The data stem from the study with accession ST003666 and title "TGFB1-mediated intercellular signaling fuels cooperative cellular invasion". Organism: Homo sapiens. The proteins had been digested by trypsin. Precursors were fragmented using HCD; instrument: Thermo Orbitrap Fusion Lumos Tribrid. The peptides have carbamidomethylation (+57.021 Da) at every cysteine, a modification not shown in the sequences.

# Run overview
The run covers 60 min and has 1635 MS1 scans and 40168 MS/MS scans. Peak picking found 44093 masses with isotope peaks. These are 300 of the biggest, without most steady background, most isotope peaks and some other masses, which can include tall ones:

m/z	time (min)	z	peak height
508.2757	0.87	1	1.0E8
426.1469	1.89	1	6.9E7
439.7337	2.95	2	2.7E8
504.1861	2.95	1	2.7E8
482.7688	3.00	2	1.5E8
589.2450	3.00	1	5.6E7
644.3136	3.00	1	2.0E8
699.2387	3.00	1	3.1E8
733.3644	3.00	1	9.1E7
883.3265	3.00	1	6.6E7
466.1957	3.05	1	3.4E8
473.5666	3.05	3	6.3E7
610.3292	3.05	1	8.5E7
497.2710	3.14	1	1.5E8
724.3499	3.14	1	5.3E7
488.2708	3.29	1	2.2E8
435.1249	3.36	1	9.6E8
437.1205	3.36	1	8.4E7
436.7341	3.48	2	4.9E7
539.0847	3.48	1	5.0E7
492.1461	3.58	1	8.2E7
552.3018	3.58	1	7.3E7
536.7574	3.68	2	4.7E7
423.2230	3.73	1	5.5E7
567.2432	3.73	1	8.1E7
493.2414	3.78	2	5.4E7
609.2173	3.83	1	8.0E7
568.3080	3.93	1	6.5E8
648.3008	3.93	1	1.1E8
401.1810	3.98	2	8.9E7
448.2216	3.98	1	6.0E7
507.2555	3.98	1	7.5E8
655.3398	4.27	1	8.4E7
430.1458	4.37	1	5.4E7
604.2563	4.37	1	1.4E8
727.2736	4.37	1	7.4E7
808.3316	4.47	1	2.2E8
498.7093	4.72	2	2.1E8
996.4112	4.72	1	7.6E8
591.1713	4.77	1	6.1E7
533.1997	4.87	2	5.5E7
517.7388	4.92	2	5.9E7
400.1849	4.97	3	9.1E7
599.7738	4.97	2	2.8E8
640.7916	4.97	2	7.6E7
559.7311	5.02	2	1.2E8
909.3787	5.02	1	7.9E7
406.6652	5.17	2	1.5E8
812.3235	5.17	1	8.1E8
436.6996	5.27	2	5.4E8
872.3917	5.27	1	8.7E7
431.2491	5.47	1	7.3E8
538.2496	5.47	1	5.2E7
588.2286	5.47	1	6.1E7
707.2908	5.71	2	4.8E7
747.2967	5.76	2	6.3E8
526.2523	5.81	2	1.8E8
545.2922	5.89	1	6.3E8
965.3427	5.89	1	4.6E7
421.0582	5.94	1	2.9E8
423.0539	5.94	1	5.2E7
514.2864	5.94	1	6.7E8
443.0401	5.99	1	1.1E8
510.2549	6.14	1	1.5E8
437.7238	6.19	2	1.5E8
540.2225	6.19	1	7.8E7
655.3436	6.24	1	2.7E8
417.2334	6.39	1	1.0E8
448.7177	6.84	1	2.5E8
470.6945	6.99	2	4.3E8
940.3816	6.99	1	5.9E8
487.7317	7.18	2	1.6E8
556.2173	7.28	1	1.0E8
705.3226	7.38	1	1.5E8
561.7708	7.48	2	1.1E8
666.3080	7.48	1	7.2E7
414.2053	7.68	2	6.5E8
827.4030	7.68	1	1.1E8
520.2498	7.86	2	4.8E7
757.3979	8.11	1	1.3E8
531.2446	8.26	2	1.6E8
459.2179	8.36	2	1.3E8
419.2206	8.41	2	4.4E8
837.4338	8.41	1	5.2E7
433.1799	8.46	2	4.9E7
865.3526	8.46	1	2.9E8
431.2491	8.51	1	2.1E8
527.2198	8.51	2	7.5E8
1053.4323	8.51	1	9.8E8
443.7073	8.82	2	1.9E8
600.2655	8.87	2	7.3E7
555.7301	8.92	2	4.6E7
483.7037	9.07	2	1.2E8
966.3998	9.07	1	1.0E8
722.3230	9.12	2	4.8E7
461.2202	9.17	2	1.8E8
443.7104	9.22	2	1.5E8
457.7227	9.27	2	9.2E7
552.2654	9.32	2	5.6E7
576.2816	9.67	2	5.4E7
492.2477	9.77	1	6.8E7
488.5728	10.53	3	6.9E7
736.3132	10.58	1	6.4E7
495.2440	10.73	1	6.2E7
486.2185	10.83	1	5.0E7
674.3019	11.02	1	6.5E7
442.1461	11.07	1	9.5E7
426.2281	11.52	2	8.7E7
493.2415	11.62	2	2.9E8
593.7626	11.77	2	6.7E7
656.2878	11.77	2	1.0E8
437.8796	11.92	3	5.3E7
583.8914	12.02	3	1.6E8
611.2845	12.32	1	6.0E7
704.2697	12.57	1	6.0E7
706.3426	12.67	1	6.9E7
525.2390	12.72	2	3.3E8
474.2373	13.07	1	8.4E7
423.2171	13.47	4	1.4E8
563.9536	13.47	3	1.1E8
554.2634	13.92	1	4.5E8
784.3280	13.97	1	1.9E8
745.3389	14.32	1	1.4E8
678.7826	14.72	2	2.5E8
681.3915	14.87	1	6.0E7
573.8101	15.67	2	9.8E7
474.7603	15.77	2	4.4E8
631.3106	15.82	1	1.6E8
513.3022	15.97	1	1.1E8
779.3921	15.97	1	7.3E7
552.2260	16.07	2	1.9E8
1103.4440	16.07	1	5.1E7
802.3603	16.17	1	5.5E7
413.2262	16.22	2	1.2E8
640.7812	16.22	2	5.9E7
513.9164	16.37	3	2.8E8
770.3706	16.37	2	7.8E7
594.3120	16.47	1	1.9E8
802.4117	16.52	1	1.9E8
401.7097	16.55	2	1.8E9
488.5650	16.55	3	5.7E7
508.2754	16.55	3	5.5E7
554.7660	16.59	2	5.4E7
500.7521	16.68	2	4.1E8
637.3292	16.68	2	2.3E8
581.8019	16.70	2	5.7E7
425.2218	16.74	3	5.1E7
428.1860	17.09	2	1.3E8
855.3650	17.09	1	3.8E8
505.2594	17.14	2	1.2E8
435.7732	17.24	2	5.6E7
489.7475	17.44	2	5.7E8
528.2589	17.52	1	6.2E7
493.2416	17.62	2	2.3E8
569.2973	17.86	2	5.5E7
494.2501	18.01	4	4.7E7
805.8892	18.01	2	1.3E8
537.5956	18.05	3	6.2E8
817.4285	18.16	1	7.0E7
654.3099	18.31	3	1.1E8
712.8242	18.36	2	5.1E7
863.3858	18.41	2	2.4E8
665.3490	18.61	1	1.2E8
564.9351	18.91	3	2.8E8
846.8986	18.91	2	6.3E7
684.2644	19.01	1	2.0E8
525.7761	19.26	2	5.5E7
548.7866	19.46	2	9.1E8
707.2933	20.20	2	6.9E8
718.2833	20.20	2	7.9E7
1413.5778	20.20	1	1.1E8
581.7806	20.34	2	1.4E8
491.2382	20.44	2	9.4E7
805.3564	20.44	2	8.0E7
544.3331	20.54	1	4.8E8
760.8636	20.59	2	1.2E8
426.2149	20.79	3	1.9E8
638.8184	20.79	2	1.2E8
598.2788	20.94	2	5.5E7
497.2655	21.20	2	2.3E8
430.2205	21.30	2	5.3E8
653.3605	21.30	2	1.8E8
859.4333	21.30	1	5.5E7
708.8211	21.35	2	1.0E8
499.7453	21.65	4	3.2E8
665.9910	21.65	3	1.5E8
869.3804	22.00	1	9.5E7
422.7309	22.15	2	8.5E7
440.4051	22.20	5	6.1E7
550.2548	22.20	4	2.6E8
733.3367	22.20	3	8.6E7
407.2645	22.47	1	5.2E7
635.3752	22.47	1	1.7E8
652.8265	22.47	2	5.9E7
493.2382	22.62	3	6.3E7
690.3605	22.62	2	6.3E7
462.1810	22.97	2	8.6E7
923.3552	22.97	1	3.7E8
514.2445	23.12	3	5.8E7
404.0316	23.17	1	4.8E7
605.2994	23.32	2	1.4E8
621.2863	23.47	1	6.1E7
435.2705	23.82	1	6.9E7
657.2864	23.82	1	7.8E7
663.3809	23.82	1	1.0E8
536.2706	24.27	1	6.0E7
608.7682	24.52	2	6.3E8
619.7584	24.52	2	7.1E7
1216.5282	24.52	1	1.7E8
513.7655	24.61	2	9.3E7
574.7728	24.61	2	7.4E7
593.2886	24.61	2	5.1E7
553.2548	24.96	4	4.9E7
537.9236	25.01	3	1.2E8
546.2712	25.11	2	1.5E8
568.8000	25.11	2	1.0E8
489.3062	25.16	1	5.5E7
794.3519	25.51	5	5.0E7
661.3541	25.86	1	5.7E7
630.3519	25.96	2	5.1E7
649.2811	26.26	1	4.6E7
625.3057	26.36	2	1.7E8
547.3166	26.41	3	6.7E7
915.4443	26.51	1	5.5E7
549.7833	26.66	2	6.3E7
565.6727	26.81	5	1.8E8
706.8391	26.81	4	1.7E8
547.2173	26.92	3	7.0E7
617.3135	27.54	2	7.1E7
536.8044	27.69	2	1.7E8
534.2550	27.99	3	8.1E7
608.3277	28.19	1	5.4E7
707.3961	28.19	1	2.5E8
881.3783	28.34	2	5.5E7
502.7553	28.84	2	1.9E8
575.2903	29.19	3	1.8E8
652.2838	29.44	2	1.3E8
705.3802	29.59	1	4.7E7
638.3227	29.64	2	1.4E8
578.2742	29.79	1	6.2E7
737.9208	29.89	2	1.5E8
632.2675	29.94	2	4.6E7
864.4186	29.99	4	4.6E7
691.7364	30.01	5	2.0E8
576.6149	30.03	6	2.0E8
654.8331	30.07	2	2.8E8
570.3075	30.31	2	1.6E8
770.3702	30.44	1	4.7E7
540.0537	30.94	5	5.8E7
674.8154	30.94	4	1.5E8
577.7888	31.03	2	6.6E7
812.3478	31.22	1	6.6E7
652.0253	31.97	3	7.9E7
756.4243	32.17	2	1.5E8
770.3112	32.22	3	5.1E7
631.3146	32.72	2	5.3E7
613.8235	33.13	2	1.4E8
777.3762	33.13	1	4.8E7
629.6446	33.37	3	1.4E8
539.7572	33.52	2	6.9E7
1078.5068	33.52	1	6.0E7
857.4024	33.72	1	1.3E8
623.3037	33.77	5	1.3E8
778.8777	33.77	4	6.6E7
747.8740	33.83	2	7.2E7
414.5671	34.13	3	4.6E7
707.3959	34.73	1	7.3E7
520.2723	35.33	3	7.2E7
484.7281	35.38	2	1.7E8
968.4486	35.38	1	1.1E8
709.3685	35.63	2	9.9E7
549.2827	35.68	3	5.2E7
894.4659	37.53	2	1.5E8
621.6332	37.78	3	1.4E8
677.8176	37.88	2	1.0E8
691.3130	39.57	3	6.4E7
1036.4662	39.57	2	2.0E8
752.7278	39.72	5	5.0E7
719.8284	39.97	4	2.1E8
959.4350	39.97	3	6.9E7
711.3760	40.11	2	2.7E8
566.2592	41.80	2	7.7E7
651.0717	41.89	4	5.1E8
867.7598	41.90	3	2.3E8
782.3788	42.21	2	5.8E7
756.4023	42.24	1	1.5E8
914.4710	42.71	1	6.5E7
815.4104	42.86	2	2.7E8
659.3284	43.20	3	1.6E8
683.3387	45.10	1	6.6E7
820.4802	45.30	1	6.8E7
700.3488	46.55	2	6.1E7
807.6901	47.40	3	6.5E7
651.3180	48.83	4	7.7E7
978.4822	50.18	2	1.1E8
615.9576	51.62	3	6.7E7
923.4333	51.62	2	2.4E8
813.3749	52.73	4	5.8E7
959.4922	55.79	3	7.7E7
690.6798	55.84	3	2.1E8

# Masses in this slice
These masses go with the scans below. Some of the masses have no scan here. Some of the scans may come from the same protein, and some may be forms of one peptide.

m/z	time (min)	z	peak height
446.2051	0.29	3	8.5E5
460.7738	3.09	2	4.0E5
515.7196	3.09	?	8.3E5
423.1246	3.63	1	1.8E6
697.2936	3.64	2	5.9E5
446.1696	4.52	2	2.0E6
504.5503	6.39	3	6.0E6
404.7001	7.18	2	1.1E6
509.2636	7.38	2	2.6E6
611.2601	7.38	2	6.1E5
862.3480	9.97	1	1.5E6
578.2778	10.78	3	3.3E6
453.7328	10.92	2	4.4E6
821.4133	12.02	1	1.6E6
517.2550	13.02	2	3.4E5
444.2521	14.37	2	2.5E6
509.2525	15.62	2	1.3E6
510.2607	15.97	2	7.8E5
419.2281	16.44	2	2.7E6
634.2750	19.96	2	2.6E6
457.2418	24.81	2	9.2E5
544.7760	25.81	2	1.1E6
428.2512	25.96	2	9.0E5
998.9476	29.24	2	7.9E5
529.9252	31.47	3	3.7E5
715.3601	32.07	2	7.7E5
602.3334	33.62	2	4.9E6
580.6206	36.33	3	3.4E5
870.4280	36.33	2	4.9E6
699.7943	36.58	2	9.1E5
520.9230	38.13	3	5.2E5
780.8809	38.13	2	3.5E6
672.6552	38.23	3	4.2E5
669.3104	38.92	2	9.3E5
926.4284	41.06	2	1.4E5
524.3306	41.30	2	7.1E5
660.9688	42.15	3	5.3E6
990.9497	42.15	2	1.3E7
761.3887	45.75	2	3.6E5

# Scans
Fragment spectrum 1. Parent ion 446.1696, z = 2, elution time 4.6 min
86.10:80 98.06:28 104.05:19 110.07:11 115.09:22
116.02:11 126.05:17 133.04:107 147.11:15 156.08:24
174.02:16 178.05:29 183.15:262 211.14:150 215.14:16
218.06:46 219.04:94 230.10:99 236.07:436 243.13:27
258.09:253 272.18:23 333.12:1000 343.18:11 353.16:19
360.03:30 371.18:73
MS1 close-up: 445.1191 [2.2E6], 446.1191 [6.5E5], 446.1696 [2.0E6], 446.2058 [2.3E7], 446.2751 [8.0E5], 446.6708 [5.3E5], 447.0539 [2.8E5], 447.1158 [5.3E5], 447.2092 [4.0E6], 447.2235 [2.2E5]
Sequence: unassigned

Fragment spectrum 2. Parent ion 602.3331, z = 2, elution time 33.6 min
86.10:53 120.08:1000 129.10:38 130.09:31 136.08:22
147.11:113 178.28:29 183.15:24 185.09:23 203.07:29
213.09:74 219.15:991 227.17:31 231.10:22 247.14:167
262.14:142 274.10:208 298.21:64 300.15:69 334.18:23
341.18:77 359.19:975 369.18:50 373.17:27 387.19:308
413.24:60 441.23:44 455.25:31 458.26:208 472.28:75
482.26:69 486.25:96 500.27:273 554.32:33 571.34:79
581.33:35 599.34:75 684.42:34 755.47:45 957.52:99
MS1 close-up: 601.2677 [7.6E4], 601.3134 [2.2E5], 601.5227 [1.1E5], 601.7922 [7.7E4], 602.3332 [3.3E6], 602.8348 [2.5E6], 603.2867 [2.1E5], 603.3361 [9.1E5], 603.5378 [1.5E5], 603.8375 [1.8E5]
Sequence: FVSDALLVPDK
Est. probability: 99%
Annotated peaks: y1 147.11, y2 262.14, y3 359.19, y4 458.26, y5 571.34, y6 684.42, y7 755.47, y9 957.52, b2 247.14, b3 334.18, y1-H2O 129.10, y1-NH3 130.09, y3-H2O 341.18, y4-NH3 441.23, y5-NH3 554.32, a2 219.15, int. PD-CO 185.09, int. SD 203.07, int. PD 213.09, int. LL 227.17, int. SDA 274.10, int. ALL 298.21, int. DAL 300.15, int. VSDA 373.17, int. SDAL 387.19, int. DALL 413.24, imm(L/I) 86.10, imm(F) 120.08

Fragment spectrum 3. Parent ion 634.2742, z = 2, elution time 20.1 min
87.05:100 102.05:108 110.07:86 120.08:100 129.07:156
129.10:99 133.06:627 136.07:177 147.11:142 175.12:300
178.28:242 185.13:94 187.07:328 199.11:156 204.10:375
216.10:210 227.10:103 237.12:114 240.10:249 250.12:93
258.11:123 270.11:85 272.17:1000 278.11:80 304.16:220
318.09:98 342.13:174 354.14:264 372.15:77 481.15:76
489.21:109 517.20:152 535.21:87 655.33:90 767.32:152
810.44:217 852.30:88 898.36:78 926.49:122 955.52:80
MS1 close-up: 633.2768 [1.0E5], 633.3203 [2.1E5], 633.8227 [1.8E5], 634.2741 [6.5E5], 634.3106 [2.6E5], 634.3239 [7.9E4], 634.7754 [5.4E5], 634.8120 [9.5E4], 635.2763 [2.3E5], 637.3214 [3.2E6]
Sequence: EQNYSDDVLAN
Est. probability: 99%
Annotated peaks: y1 133.06, y2 204.10, b2 258.11, b3 372.15, b4 535.21, b7 852.30, y2-NH3 187.07, b2-H2O 240.10, b3-H2O 354.14, b4-H2O 517.20, a1 102.05, int. SDD 318.09, int. YSDD 481.15, imm(N) 87.05, imm(Y) 136.07

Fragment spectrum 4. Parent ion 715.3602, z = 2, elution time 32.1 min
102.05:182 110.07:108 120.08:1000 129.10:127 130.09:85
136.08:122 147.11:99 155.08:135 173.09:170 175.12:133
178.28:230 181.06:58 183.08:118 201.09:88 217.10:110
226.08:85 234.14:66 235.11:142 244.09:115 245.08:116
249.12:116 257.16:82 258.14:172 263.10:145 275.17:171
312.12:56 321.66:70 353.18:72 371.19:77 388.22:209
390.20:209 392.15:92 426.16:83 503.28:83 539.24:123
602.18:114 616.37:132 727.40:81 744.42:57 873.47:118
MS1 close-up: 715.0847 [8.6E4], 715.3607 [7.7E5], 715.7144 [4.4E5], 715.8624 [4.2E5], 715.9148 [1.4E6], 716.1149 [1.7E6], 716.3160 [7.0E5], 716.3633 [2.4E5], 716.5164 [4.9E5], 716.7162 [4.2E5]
Sequence: EAENLEQLIDQK
Est. probability: 99%
Annotated peaks: y1 147.11, y2 275.17, y3 390.20, y4 503.28, y5 616.37, y6 744.42, y7 873.47, b2 201.09, y1-H2O 129.10, y1-NH3 130.09, y2-H2O 257.16, y2-NH3 258.14, y6-NH3 727.40, b2-H2O 183.08, b3-H2O 312.12, b4-H2O 426.16, b5-H2O 539.24, a1 102.05, a2 173.09, int. LEQ-H2O 353.18, int. LEQ 371.19

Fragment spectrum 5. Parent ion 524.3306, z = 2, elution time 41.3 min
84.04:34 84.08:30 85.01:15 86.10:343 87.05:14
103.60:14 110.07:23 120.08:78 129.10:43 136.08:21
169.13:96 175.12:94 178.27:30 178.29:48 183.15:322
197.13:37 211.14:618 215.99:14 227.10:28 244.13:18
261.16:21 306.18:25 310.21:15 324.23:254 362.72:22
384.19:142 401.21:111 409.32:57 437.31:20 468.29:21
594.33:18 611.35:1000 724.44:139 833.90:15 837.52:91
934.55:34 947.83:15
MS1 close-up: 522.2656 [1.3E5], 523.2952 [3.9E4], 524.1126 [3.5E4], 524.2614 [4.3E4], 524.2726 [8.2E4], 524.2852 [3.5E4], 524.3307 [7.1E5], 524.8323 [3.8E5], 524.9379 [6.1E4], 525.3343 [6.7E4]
Sequence: IPLIPIPER
Est. probability: 98%
Annotated peaks: y1 175.12, y3 401.21, y5 611.35, y5++ 306.18, y6 724.44, y6++ 362.72, y7 837.52, b2 211.14, b3 324.23, b4 437.31, y3-NH3 384.19, y5-NH3 594.33, a2 183.15, a4 409.32, int. PE 227.10, imm(E-H2O) 84.04, imm(L/I) 86.10

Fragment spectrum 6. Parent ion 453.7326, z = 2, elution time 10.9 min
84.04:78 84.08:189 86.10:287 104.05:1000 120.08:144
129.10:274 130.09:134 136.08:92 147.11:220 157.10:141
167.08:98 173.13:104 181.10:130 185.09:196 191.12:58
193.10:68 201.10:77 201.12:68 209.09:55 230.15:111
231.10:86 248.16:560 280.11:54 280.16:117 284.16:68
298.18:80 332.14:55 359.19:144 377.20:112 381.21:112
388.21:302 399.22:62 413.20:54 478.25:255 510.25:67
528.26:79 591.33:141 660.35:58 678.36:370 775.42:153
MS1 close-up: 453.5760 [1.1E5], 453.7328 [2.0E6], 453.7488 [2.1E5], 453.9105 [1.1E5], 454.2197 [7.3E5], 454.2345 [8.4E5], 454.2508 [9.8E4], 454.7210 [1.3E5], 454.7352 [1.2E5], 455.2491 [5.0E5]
Sequence: MPSLTETK
Est. probability: 99%
Annotated peaks: y1 147.11, y2 248.16, y3 377.20, y4 478.25, y5 591.33, y6 678.36, y7 775.42, y7++ 388.21, y1-H2O 129.10, y1-NH3 130.09, y2-H2O 230.15, y3-H2O 359.19, y6-H2O 660.35, a2 201.10, int. PS-CO 157.10, int. PS-H2O 167.08, int. SL-CO 173.13, int. PS 185.09, int. SL 201.12, int. TE 231.10, int. PSL-H2O 280.16, int. PSL 298.18, int. TET 332.14, int. PSLT 399.22, int. PSLTE 528.26, imm(E-H2O) 84.04, imm(K-NH3) 84.08, imm(L/I) 86.10, imm(M) 104.05

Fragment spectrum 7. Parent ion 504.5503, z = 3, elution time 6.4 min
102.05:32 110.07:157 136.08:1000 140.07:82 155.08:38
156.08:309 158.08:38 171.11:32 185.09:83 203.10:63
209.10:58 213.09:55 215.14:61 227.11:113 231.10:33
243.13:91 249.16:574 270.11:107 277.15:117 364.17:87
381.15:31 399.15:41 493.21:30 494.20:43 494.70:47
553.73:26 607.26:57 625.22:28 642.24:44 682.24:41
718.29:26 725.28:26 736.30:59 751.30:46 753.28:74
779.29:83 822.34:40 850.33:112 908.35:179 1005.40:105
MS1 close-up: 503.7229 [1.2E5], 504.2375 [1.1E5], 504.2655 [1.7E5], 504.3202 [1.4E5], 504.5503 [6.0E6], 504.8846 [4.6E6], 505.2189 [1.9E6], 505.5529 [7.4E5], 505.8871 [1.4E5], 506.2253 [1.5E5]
Sequence: YLETPGDENEHAH
Est. probability: 99%
Annotated peaks: y1 156.08, y2 227.11, y3 364.17, y4 493.21, y5 607.26, y6 736.30, y8 908.35, y9 1005.40, y10++ 553.73, b2 277.15, y2-H2O 209.10, y6-H2O 718.29, y9-H2O++ 494.20, a2 249.16, int. PG 155.08, int. ET-CO 203.10, int. ET-H2O 213.09, int. LE-CO 215.14, int. ET 231.10, int. LE 243.13, int. PGD 270.11, int. NEH 381.15, int. PGDE 399.15, int. PGDENE 642.24, imm(E) 102.05, imm(H) 110.07, imm(Y) 136.08

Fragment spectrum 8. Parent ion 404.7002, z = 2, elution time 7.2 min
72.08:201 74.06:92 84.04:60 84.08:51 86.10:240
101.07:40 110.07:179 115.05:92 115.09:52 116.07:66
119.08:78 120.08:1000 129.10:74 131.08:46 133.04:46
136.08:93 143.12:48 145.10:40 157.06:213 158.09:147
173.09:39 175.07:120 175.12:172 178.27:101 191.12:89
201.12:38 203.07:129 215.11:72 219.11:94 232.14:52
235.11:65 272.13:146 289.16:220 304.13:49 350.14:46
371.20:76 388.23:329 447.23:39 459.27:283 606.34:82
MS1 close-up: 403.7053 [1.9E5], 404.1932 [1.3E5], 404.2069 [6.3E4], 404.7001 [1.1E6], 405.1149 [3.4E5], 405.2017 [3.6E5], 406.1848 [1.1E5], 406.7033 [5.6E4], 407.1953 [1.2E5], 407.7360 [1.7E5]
Sequence: SDFAVGGR
Est. probability: 99%
Annotated peaks: y1 175.12, y2 232.14, y3 289.16, y4 388.23, y5 459.27, y6 606.34, b2 203.07, b3 350.14, y1-NH3 158.09, y2-NH3 215.11, y3-NH3 272.13, y4-NH3 371.20, a2 175.07, int. GG 115.05, int. FA-CO 191.12, int. FA 219.11, imm(V) 72.08, imm(F) 120.08

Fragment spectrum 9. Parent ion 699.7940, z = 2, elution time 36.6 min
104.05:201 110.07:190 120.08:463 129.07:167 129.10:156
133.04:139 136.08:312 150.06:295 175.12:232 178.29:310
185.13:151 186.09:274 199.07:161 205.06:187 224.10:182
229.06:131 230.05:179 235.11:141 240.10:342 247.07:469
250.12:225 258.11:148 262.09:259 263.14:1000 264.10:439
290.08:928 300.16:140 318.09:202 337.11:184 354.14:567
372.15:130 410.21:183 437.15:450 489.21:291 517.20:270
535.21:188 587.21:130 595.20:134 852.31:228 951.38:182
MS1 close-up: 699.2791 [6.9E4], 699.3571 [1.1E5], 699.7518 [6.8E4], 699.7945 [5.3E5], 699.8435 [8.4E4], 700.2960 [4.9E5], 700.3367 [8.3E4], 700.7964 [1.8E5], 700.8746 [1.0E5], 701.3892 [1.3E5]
Against scan 3, the neutral mass is about 131.04 Da heavier. Recurring here: scan 3's b2, b3, b4 and b7. Shifted by that mass: scan 3's y1 to 264.10 (y2 here).
Sequence: EQNYSDDVLANM
Est. probability: 99%
Annotated peaks: y1 150.06, y2 264.10, b2 258.11, b3 372.15, b4 535.21, b7 852.31, b8 951.38, y2-NH3 247.07, b2-H2O 240.10, b3-H2O 354.14, b4-H2O 517.20, int. SDD 318.09, imm(M) 104.05, imm(Y) 136.08

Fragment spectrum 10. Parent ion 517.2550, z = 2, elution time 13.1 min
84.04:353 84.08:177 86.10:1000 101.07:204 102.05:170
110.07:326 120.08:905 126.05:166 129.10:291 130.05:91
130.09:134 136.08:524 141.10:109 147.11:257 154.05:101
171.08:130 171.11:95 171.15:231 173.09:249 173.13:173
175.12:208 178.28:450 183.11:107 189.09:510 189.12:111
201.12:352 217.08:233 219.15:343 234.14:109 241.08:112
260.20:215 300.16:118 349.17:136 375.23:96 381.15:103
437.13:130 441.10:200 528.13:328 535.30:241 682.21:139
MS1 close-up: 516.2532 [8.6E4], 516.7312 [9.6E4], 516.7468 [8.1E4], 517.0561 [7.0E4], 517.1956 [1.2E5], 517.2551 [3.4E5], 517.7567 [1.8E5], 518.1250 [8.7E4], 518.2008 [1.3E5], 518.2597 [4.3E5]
Sequence: EESEALDIK
Est. probability: 30%
Close rivals: SEEELADIK, 20%
Annotated peaks, assuming the first: y1 147.11, y2 260.20, y3 375.23, y1-H2O 129.10, y1-NH3 130.09, b2-H2O 241.08, a1 102.05, imm(E-H2O) 84.04, imm(K-NH3) 84.08, imm(L/I) 86.10

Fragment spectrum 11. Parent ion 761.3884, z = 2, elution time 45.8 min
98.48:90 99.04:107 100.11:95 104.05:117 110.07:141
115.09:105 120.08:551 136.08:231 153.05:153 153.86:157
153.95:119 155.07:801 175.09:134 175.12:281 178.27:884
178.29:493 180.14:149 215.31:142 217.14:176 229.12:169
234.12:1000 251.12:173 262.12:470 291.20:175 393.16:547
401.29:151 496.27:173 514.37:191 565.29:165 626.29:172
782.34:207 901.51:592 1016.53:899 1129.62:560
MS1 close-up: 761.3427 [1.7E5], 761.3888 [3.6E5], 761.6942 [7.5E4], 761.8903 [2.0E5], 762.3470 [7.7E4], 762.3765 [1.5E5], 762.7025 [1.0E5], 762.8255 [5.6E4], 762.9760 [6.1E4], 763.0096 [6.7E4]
Sequence: NFMLDSNGELLIR
Est. probability: 99%
Annotated peaks: y1 175.12, y4 514.37, y8 901.51, y9 1016.53, y10 1129.62, b2 262.12, b3 393.16, a2 234.12, int. LD 229.12, imm(M) 104.05, imm(F) 120.08

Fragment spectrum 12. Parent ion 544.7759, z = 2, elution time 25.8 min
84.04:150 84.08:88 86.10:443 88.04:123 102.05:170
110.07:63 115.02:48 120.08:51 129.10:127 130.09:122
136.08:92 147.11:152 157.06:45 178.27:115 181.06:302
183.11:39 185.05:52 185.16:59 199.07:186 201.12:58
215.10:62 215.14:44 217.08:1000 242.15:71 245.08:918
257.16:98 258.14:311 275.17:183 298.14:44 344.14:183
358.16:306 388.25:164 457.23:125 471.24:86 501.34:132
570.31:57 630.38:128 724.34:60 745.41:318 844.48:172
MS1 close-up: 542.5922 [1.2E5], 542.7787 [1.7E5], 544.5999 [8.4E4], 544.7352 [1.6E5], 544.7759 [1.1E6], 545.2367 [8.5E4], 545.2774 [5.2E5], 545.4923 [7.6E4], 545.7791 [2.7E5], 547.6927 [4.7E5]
Sequence: DEVDELLQK
Est. probability: 99%
Annotated peaks: y1 147.11, y2 275.17, y3 388.25, y4 501.34, y5 630.38, y6 745.41, y7 844.48, b2 245.08, b3 344.14, y1-H2O 129.10, y1-NH3 130.09, y2-H2O 257.16, y2-NH3 258.14, a1 88.04, a2 217.08, int. VD 215.10, int. LQ 242.15, int. DEL 358.16, int. VDEL 457.23, int. DELL 471.24, imm(E-H2O) 84.04, imm(K-NH3) 84.08, imm(L/I) 86.10, imm(E) 102.05

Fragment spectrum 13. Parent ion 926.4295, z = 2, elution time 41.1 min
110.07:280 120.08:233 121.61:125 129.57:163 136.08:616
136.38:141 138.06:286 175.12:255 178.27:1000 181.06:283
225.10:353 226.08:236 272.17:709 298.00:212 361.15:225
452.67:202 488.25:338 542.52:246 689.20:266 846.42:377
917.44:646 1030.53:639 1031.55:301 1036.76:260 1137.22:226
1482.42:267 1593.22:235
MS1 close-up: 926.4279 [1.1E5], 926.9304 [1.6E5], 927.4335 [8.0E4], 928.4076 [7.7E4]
Sequence: QNYSDDVLANMISEPR
Est. probability: 90%
Annotated peaks: y1 175.12, y2 272.17, y4 488.25, y7 846.42, y8 917.44, y9 1030.53, b2-H2O 225.10, b2-NH3 226.08, imm(Y) 136.08

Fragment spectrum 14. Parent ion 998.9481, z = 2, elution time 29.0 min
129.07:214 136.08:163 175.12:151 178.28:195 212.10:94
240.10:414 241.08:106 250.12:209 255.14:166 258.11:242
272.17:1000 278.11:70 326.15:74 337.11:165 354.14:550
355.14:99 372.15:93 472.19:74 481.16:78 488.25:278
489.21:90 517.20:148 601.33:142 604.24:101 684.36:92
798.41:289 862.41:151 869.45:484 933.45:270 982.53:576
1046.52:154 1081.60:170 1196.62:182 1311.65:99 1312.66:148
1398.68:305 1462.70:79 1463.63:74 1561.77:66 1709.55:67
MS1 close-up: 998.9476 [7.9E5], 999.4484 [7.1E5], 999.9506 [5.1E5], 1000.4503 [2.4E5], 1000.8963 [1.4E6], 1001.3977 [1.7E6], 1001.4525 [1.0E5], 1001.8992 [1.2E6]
Relative to scan 13, this peptide measures about 145.04 Da heavier. The peaks in common include scan 13's y1, y2 and y4.
Sequence: EQNYSDDVLANM[Oxidation]ISEPR
Est. probability: 99%
Annotated peaks: y1 175.12, y2 272.17, y4 488.25, y5 601.33, y7 862.41, y8 933.45, y9 1046.52, y13 1462.70, b2 258.11, b3 372.15, y2-NH3 255.14, y6-CH4SO 684.36, y7-CH4SO 798.41, y8-CH4SO 869.45, y9-CH4SO 982.53, y10-CH4SO 1081.60, y11-CH4SO 1196.62, y12-CH4SO 1311.65, y13-CH4SO 1398.68, b2-H2O 240.10, b2-NH3 241.08, b3-H2O 354.14, b4-H2O 517.20, b5-H2O 604.24, int. NY-CO 250.12, int. NY 278.11, int. YSDD 481.16, imm(Y) 136.08, y12-CH4SO 13C 1312.66

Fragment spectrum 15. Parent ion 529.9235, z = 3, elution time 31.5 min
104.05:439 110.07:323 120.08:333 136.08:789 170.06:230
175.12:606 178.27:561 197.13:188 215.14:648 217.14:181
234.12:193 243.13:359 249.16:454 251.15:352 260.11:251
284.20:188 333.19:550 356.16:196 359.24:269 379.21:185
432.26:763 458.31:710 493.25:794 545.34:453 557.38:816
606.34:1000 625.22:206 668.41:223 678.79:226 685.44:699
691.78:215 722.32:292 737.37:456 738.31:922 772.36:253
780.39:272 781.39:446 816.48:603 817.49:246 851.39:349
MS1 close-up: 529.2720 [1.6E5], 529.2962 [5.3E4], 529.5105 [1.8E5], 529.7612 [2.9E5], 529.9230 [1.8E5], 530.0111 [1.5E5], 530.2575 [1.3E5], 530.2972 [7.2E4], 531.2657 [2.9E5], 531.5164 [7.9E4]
Sequence: IHDGEADIMINFGR
Est. probability: 99%
Annotated peaks: y1 175.12, y3 379.21, y4 493.25, y5 606.34, y6 737.37, b2 251.15, b7 738.31, b8 851.39, imm(M) 104.05, imm(H) 110.07, imm(F) 120.08

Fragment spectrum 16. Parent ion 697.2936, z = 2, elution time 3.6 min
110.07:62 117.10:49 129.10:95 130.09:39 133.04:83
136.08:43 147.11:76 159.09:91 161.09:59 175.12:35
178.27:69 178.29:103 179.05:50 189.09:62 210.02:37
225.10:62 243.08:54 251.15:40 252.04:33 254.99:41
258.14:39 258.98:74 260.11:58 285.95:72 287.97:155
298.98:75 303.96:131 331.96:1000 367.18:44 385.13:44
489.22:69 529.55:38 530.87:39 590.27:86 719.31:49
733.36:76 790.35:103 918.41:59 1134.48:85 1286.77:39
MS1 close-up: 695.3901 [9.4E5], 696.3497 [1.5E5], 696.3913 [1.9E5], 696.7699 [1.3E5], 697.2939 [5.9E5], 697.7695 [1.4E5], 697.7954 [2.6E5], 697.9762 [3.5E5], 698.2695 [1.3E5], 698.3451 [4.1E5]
Sequence: VCSEQAETGPCR
Est. probability: 99%
Annotated peaks: y1 175.12, y4 489.22, y5 590.27, y6 719.31, y7 790.35, y8 918.41, y10 1134.48, b2 260.11, imm(C(cam)) 133.04

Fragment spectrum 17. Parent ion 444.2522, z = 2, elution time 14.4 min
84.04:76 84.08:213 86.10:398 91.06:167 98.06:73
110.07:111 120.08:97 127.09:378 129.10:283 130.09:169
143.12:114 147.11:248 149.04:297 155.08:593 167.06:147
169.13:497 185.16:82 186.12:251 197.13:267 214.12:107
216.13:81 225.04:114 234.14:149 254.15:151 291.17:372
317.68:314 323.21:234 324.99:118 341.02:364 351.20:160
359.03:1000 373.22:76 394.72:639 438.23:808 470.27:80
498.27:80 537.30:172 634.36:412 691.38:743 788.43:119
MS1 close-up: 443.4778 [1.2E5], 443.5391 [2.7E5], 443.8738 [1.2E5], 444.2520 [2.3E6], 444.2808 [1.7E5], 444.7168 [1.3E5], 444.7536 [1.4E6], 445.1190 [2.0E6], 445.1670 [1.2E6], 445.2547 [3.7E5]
Sequence: VPGPVFGSK
Est. probability: 99%
Annotated peaks: y1 147.11, y2 234.14, y3 291.17, y4 438.23, y5 537.30, y6 634.36, y6++ 317.68, y7 691.38, y8 788.43, y8++ 394.72, b2 197.13, b3 254.15, b4 351.20, y1-H2O 129.10, y1-NH3 130.09, y2-H2O 216.13, a2 169.13, a4 323.21, int. PG-CO 127.09, int. PG 155.08, int. PGPVF 498.27, imm(K-NH3) 84.08, imm(F) 120.08

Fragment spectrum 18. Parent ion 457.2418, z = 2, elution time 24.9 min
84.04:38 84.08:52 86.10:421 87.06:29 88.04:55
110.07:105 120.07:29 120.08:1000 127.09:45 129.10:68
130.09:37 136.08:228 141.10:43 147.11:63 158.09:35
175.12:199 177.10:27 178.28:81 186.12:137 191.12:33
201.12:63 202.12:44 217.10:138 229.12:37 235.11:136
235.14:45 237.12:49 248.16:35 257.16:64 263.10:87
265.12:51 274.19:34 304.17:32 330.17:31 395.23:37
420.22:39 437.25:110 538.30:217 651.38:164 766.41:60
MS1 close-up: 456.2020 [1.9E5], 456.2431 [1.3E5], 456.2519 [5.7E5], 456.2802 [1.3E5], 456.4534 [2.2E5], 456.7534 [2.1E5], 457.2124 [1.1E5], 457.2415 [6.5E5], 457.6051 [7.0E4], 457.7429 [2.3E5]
Sequence: FDITYVR
Est. probability: 99%
Annotated peaks: y1 175.12, y2 274.19, y3 437.25, y4 538.30, y5 651.38, y6 766.41, b2 263.10, y1-NH3 158.09, y2-NH3 257.16, y3-NH3 420.22, a2 235.11, int. DI-CO 201.12, int. DI 229.12, int. TY-CO 237.12, int. TY 265.12, int. DIT 330.17, imm(L/I) 86.10, imm(D) 88.04, imm(F) 120.08, imm(Y) 136.08

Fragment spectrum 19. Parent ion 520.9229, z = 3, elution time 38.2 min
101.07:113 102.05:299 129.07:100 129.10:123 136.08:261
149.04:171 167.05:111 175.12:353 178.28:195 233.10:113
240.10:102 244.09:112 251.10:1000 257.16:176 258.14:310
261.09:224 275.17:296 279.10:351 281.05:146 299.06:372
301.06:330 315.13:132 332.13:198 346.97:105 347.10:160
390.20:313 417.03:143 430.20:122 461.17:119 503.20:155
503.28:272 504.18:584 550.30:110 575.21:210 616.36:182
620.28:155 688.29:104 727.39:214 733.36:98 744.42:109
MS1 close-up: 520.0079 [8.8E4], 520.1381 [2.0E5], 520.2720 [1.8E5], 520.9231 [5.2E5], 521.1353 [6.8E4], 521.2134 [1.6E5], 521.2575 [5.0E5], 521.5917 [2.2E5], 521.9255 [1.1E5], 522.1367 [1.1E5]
Relative to scan 4, the neutral mass is about 131.04 Da heavier. Shared peaks include that scan's y2, y3, y4, y5 and y6. Moved by the same mass: scan 4's b2 to 332.13 (b3 here).
Sequence: MEAENLEQLIDQK
Est. probability: 99%
Annotated peaks: y2 275.17, y3 390.20, y4 503.28, y5 616.36, y6 744.42, b2 261.09, b3 332.13, b4 461.17, b5 575.21, b6 688.29, y1-H2O 129.10, y2-H2O 257.16, y2-NH3 258.14, y6-NH3 727.39, a2 233.10, int. AEN 315.13, imm(Q) 101.07, imm(E) 102.05

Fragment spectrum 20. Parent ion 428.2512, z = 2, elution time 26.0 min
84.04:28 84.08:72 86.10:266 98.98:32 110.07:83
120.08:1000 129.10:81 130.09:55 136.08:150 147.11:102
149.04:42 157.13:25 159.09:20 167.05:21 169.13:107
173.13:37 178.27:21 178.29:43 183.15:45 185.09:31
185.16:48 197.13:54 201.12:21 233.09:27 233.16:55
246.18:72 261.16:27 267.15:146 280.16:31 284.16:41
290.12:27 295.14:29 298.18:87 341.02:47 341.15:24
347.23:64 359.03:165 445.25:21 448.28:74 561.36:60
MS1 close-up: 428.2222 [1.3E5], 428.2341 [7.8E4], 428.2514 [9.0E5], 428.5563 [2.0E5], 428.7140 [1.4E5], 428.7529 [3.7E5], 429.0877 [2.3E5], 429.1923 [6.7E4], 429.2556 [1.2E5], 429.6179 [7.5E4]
Sequence: FFITTVK
Est. probability: 99%
Annotated peaks: y1 147.11, y2 246.18, y3 347.23, y4 448.28, y5 561.36, b2 295.14, y1-H2O 129.10, y1-NH3 130.09, a2 267.15, int. TV-CO 173.13, int. TV 201.12, int. FI-CO 233.16, int. FI 261.16, imm(K-NH3) 84.08, imm(L/I) 86.10, imm(F) 120.08

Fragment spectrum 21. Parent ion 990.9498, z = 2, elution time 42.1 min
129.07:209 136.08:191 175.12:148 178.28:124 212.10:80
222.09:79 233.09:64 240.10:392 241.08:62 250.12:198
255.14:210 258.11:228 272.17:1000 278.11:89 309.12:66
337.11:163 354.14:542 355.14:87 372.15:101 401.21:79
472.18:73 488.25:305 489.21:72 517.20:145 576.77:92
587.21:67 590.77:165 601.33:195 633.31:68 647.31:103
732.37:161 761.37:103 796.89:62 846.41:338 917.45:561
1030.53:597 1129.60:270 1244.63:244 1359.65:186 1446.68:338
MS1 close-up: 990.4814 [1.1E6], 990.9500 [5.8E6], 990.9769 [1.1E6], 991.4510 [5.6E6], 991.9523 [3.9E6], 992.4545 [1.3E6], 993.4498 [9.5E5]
Relative to scan 14, the neutral mass is about 16.00 Da lighter. Shared peaks include scan 14's b2, b3, y1, y2, y4 and y5. Moved by the same mass: that scan's y7 to 846.41, y8 to 917.45, y9 to 1030.53, y13 to 1446.68.
Sequence: EQNYSDDVLANMISEPR
Est. probability: 99%
Annotated peaks: y1 175.12, y2 272.17, y3 401.21, y4 488.25, y5 601.33, y6 732.37, y7 846.41, y8 917.45, y9 1030.53, y10 1129.60, y11 1244.63, y12 1359.65, y13 1446.68, b2 258.11, b3 372.15, y2-NH3 255.14, b2-H2O 240.10, b2-NH3 241.08, b3-H2O 354.14, b4-H2O 517.20, int. NY-CO 250.12, int. NY 278.11, imm(Y) 136.08

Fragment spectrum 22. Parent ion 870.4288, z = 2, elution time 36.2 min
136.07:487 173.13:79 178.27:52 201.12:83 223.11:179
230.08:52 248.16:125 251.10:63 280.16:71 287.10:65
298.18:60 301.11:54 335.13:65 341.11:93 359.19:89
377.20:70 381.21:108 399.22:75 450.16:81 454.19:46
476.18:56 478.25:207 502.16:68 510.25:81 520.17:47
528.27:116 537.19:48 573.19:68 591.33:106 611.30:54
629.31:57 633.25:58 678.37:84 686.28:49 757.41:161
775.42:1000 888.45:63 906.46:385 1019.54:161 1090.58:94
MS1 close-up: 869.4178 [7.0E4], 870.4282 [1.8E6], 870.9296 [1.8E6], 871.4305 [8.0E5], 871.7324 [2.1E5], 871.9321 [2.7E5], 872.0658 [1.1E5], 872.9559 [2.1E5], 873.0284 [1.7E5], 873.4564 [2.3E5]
Compared with scan 6, this peptide measures about 833.39 Da heavier. Shared peaks include scan 6's y2, y3, y4, y5, y6 and y7.
Sequence: ISYGNDALMPSLTETK
Est. probability: 99%
Annotated peaks: y2 248.16, y3 377.20, y4 478.25, y5 591.33, y6 678.37, y7 775.42, y8 906.46, y9 1019.54, y10 1090.58, b2 201.12, y3-H2O 359.19, y7-H2O 757.41, y8-H2O 888.45, b6-NH3 633.25, a2 173.13, int. SY-CO 223.11, int. ND 230.08, int. SY 251.10, int. PSL-H2O 280.16, int. GND 287.10, int. PSL 298.18, int. NDA 301.11, int. YGN 335.13, int. PSLT 399.22, int. YGND 450.16, int. PSLTE 528.27, int. PSLTET 629.31, imm(Y) 136.07

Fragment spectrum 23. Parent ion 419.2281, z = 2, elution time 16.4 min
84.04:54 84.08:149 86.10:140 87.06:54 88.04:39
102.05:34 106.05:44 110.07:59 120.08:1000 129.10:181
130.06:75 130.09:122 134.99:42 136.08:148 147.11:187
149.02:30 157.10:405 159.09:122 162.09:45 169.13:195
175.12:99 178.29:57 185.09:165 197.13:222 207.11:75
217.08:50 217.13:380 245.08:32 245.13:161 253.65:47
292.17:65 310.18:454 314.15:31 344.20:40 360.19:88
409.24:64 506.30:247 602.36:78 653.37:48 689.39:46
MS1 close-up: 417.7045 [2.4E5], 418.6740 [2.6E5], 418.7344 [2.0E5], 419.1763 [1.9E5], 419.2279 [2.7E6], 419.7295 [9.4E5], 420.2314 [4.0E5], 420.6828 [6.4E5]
Sequence: SPFPVYK
Est. probability: 99%
Annotated peaks: y1 147.11, y2 310.18, y3 409.24, y4 506.30, y4++ 253.65, y5 653.37, b2 185.09, y1-H2O 129.10, y1-NH3 130.09, y2-H2O 292.17, b3-H2O 314.15, a2 157.10, int. PV-CO 169.13, int. PV 197.13, int. PF-CO 217.13, int. PF 245.13, int. FPV 344.20, int. PVY 360.19, imm(K-NH3) 84.08, imm(F) 120.08, imm(Y) 136.08

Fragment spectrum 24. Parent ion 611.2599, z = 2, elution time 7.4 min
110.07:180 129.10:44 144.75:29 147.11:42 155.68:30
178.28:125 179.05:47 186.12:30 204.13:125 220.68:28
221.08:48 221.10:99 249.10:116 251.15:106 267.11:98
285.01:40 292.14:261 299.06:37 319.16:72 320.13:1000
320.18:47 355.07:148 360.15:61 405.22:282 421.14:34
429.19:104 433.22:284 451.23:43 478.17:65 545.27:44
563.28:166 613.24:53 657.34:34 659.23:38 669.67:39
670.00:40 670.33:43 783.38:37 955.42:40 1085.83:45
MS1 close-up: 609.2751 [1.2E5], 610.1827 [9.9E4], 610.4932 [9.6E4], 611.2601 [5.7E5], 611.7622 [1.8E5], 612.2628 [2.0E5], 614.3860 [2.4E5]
Sequence: EHGDGYPFDGK
Est. probability: 99%
Annotated peaks: y1 147.11, y2 204.13, y3 319.16, y5 563.28, y7 783.38, y9 955.42, b2 267.11, b6 659.23, y1-H2O 129.10, y2-H2O 186.12, y5-H2O 545.27, b2-H2O 249.10, b4-H2O 421.14, b5-H2O 478.17, int. PFD 360.15, imm(H) 110.07

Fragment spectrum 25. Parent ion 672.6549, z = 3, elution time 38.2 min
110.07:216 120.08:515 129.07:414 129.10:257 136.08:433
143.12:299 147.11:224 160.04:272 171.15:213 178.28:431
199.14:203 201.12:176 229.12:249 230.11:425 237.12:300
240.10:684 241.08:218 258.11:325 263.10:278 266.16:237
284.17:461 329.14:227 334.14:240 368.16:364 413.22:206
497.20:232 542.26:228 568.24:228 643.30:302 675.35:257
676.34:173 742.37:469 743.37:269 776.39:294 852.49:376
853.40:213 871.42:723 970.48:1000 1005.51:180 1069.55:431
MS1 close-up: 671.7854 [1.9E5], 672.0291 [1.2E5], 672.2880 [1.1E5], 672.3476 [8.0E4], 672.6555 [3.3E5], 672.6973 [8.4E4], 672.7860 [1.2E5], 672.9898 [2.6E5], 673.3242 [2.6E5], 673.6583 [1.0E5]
Sequence: EQQEAFDVVVEVTEEHK
Est. probability: 99%
Annotated peaks: y1 147.11, y2 284.17, y3 413.22, y4 542.26, y5 643.30, y6 742.37, y7 871.42, y8 970.48, y9 1069.55, b2 258.11, y1-H2O 129.10, y2-H2O 266.16, y7-H2O 853.40, b2-H2O 240.10, b2-NH3 241.08, b3-H2O 368.16, b4-H2O 497.20, b5-H2O 568.24, a2 230.11, int. VV-CO 171.15, int. VV 199.14, int. VT 201.12, int. VE 229.12, int. FD 263.10, int. QEA 329.14, int. AFD 334.14, imm(H) 110.07, imm(F) 120.08

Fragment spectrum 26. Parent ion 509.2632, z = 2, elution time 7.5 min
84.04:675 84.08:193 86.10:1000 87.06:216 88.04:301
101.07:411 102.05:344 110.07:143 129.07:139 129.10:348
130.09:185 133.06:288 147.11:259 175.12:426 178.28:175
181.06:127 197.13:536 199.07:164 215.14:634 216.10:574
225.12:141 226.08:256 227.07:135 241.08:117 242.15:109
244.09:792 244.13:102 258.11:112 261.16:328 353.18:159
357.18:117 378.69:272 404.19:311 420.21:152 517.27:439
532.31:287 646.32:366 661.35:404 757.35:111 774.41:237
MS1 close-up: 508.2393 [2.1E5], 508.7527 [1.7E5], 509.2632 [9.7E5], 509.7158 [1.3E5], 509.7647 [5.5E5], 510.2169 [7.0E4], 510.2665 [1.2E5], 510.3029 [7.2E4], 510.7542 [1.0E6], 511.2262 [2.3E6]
Sequence: NEIEGTLNK
Est. probability: 99%
Annotated peaks: y1 147.11, y2 261.16, y5 532.31, y6 661.35, b2 244.09, b3 357.18, y1-H2O 129.10, y1-NH3 130.09, y2-NH3 244.13, b2-H2O 226.08, b2-NH3 227.07, a1 87.06, a2 216.10, imm(E-H2O) 84.04, imm(K-NH3) 84.08, imm(L/I) 86.10, imm(E) 102.05

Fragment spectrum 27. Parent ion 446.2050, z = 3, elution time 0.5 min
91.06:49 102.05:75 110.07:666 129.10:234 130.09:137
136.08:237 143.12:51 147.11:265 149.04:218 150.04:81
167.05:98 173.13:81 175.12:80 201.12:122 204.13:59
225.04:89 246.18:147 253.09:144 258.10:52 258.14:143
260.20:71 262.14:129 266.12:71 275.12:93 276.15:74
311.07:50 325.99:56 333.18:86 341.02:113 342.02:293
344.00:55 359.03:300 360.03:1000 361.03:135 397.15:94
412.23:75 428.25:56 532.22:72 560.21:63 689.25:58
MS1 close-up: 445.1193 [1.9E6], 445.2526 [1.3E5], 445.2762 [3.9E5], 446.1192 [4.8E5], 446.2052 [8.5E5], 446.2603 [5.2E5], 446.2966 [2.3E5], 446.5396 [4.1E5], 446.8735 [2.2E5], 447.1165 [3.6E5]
Sequence: HDSGYEVHHQK
Est. probability: 99%
Annotated peaks: y1 147.11, y3 412.23, b2 253.09, b4 397.15, b5 560.21, b6 689.25, y1-H2O 129.10, y1-NH3 130.09, y2-NH3 258.14, a5 532.22, imm(E) 102.05, imm(H) 110.07, imm(Y) 136.08

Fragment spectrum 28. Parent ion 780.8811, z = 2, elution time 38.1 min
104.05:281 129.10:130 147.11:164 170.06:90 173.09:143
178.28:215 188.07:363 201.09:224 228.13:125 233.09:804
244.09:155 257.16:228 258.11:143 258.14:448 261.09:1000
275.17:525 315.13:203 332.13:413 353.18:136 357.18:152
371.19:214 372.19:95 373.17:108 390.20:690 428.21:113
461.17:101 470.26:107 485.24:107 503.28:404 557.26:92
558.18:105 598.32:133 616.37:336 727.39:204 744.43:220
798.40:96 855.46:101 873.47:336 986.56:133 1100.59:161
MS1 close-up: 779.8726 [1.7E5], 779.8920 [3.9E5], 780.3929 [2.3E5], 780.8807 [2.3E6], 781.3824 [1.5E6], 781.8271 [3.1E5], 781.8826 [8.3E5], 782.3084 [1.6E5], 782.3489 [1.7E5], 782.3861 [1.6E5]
The same neutral mass as scan 19, in a different charge state and at about the same time. Recurring here: scan 19's b2, b3, b4, y2, y3, y4, y5 and y6.
Sequence: MEAENLEQLIDQK
Est. probability: 99%
Annotated peaks: y1 147.11, y2 275.17, y3 390.20, y4 503.28, y5 616.37, y6 744.43, y7 873.47, y8 986.56, y9 1100.59, b2 261.09, b3 332.13, b4 461.17, y1-H2O 129.10, y2-H2O 257.16, y2-NH3 258.14, y3-H2O 372.19, y3-NH3 373.17, y7-H2O 855.46, b5-NH3 558.18, a2 233.09, int. EA-CO 173.09, int. EA 201.09, int. NL 228.13, int. EN 244.09, int. EQ 258.11, int. AEN 315.13, int. LEQ-H2O 353.18, int. ENL 357.18, int. LEQ 371.19, int. AENL 428.21, int. QLID 470.26, int. NLEQ 485.24, imm(M) 104.05

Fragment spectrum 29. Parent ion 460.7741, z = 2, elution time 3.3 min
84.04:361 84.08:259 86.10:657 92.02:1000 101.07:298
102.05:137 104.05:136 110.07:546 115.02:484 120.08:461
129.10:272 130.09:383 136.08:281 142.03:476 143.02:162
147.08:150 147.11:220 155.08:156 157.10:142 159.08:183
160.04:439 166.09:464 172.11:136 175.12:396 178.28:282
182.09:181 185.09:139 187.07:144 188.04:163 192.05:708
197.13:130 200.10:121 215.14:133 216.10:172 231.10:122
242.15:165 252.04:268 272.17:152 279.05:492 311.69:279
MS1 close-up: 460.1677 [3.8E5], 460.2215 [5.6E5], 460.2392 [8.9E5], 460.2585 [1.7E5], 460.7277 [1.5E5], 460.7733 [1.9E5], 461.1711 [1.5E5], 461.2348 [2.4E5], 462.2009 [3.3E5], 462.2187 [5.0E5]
Sequence: QAVPPRPR
Est. probability: 55%
Annotated peaks: y1 175.12, y2 272.17, y5++ 311.69, b2 200.10, b2-H2O 182.09, a1 101.07, a2 172.11, imm(Q-NH3) 84.04

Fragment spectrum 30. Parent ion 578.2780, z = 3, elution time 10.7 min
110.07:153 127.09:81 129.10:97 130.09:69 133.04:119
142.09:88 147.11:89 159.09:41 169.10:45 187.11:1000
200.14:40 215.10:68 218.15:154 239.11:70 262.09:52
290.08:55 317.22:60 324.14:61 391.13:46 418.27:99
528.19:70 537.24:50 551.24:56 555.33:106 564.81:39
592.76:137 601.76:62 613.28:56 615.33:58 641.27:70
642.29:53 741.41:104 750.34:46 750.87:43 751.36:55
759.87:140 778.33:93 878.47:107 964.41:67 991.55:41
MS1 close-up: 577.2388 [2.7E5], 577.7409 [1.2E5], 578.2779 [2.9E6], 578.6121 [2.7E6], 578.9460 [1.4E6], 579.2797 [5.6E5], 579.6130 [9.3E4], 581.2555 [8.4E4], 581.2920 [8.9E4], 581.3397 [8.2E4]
Sequence: DVCETHLHWHTVAK
Est. probability: 99%
Annotated peaks: y1 147.11, y2 218.15, y3 317.22, y4 418.27, y5 555.33, y6 741.41, y7 878.47, y8 991.55, y9++ 564.81, y10++ 615.33, y12++ 759.87, b2 215.10, y1-H2O 129.10, y1-NH3 130.09, y2-H2O 200.14, y12-H2O++ 750.87, y12-NH3++ 751.36, a2 187.11, int. TH 239.11, int. CE-CO 262.09, int. CE 290.08, int. HW 324.14, int. CET 391.13, int. CETH 528.19, imm(H) 110.07, imm(C(cam)) 133.04, imm(W) 159.09

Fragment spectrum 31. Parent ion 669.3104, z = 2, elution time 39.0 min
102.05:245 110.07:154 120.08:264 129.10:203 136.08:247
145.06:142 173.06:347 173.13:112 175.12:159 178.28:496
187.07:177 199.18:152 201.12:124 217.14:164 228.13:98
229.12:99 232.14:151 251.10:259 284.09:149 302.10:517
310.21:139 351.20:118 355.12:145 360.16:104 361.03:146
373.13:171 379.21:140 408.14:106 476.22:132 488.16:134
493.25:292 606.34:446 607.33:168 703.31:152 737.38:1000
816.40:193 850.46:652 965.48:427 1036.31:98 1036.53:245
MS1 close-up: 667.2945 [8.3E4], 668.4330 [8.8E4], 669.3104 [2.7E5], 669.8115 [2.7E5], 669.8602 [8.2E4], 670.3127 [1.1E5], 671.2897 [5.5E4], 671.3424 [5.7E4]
Relative to scan 15, this peptide measures about 250.14 Da lighter. The peaks in common include scan 15's y1, y3, y4, y5 and y6. Moved by the same mass: scan 15's b7 to 488.16 (b5 here).
Sequence: DGEADIMINFGR
Est. probability: 99%
Annotated peaks: y1 175.12, y2 232.14, y3 379.21, y4 493.25, y5 606.34, y6 737.38, y7 850.46, y8 965.48, y9 1036.53, b2 173.06, b3 302.10, b4 373.13, b5 488.16, y4-NH3 476.22, b3-H2O 284.09, b4-H2O 355.12, a2 145.06, int. GE 187.07, int. DI-CO 201.12, int. IN 228.13, int. DI 229.12, int. DIM 360.16, imm(E) 102.05, imm(F) 120.08

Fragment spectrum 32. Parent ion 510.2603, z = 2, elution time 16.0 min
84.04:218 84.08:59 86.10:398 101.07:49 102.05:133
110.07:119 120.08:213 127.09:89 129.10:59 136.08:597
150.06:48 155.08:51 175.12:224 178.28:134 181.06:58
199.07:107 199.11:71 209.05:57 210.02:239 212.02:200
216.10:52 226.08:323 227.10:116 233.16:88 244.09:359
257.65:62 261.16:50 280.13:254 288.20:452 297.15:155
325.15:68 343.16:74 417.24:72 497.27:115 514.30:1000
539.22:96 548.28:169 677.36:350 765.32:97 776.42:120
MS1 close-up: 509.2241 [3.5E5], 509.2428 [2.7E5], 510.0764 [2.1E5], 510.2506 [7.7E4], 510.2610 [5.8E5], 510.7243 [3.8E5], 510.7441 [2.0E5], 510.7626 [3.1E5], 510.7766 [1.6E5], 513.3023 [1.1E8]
Sequence: ENVYPELR
Est. probability: 99%
Annotated peaks: y1 175.12, y2 288.20, y3 417.24, y4 514.30, y4++ 257.65, y5 677.36, y6 776.42, b2 244.09, b3 343.16, y4-NH3 497.27, b2-H2O 226.08, b3-H2O 325.15, a1 102.05, a2 216.10, int. PE-CO 199.11, int. PE 227.10, imm(E-H2O) 84.04, imm(L/I) 86.10, imm(Y) 136.08

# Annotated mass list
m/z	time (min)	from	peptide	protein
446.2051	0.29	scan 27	HDSGYEVHHQK	APP
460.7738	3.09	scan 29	QAVPPRPR (uncertain)	APP, if the peptide is right
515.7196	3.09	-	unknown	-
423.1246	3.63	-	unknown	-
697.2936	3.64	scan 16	VCSEQAETGPCR	APP
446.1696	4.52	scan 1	unknown	-
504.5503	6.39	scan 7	YLETPGDENEHAH	APP
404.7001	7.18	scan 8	SDFAVGGR	LAMC1
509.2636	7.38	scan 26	NEIEGTLNK	LAMC1
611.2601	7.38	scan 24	EHGDGYPFDGK	MMP2 (or a close relative)
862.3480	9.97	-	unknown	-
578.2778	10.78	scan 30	DVCETHLHWHTVAK	APP
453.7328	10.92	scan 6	MPSLTETK	APP
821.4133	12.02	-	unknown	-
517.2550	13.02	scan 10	EESEALDIK (only a guess)	-
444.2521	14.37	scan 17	VPGPVFGSK	LMAN2
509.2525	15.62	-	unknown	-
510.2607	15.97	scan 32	ENVYPELR	GALNT2
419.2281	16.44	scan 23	SPFPVYK	CNTN1
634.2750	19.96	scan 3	EQNYSDDVLAN	APP
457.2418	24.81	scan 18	FDITYVR	LAMC1
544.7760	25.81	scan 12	DEVDELLQK	APP
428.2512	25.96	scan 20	FFITTVK	PPIB
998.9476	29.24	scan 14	EQNYSDDVLANM[Oxidation]ISEPR	APP
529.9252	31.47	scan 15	IHDGEADIMINFGR	MMP2
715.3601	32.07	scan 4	EAENLEQLIDQK	LAMC1
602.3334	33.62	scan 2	FVSDALLVPDK	APP
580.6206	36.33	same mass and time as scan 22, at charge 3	ISYGNDALMPSLTETK	APP
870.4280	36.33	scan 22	ISYGNDALMPSLTETK	APP
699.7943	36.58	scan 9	EQNYSDDVLANM	APP
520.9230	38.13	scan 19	MEAENLEQLIDQK	LAMC1
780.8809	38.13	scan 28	MEAENLEQLIDQK	LAMC1
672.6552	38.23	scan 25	EQQEAFDVVVEVTEEHK	FAT1
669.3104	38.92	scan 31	DGEADIMINFGR	MMP2
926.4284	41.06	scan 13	QNYSDDVLANMISEPR	APP
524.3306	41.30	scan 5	IPLIPIPER	CNTN1
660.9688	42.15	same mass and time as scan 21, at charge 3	EQNYSDDVLANMISEPR	APP
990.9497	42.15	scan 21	EQNYSDDVLANMISEPR	APP
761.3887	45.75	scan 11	NFMLDSNGELLIR	CNTN1

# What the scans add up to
- Scans 2, 3, 6, 7, 9, 12, 13, 14, 16, 21, 22, 27 and 30: 12 peptides of Amyloid-beta precursor protein (APP, P05067). These scans cover residues 122-132, 142-155, 290-301, 378-390, 560-601 and 677-687 of its 770 residues. Scan 29 may belong here too.
- Scans 4, 8, 18, 19, 26 and 28: 5 peptides of Laminin subunit gamma-1 (LAMC1, P11047). These scans cover residues 143-149, 278-285, 1291-1303 and 1536-1544 of its 1609 residues.
- Scans 5, 11 and 23: 3 peptides of Contactin-1 (CNTN1, Q12860). These scans cover residues 70-76, 227-235 and 559-571 of its 1018 residues.
- Scans 15, 24 and 31: 3 peptides of 72 kDa type IV collagenase (MMP2, P08253). These scans cover residues 162-175 and 177-187 of its 660 residues. 1 of the peptides could also come from a close relative.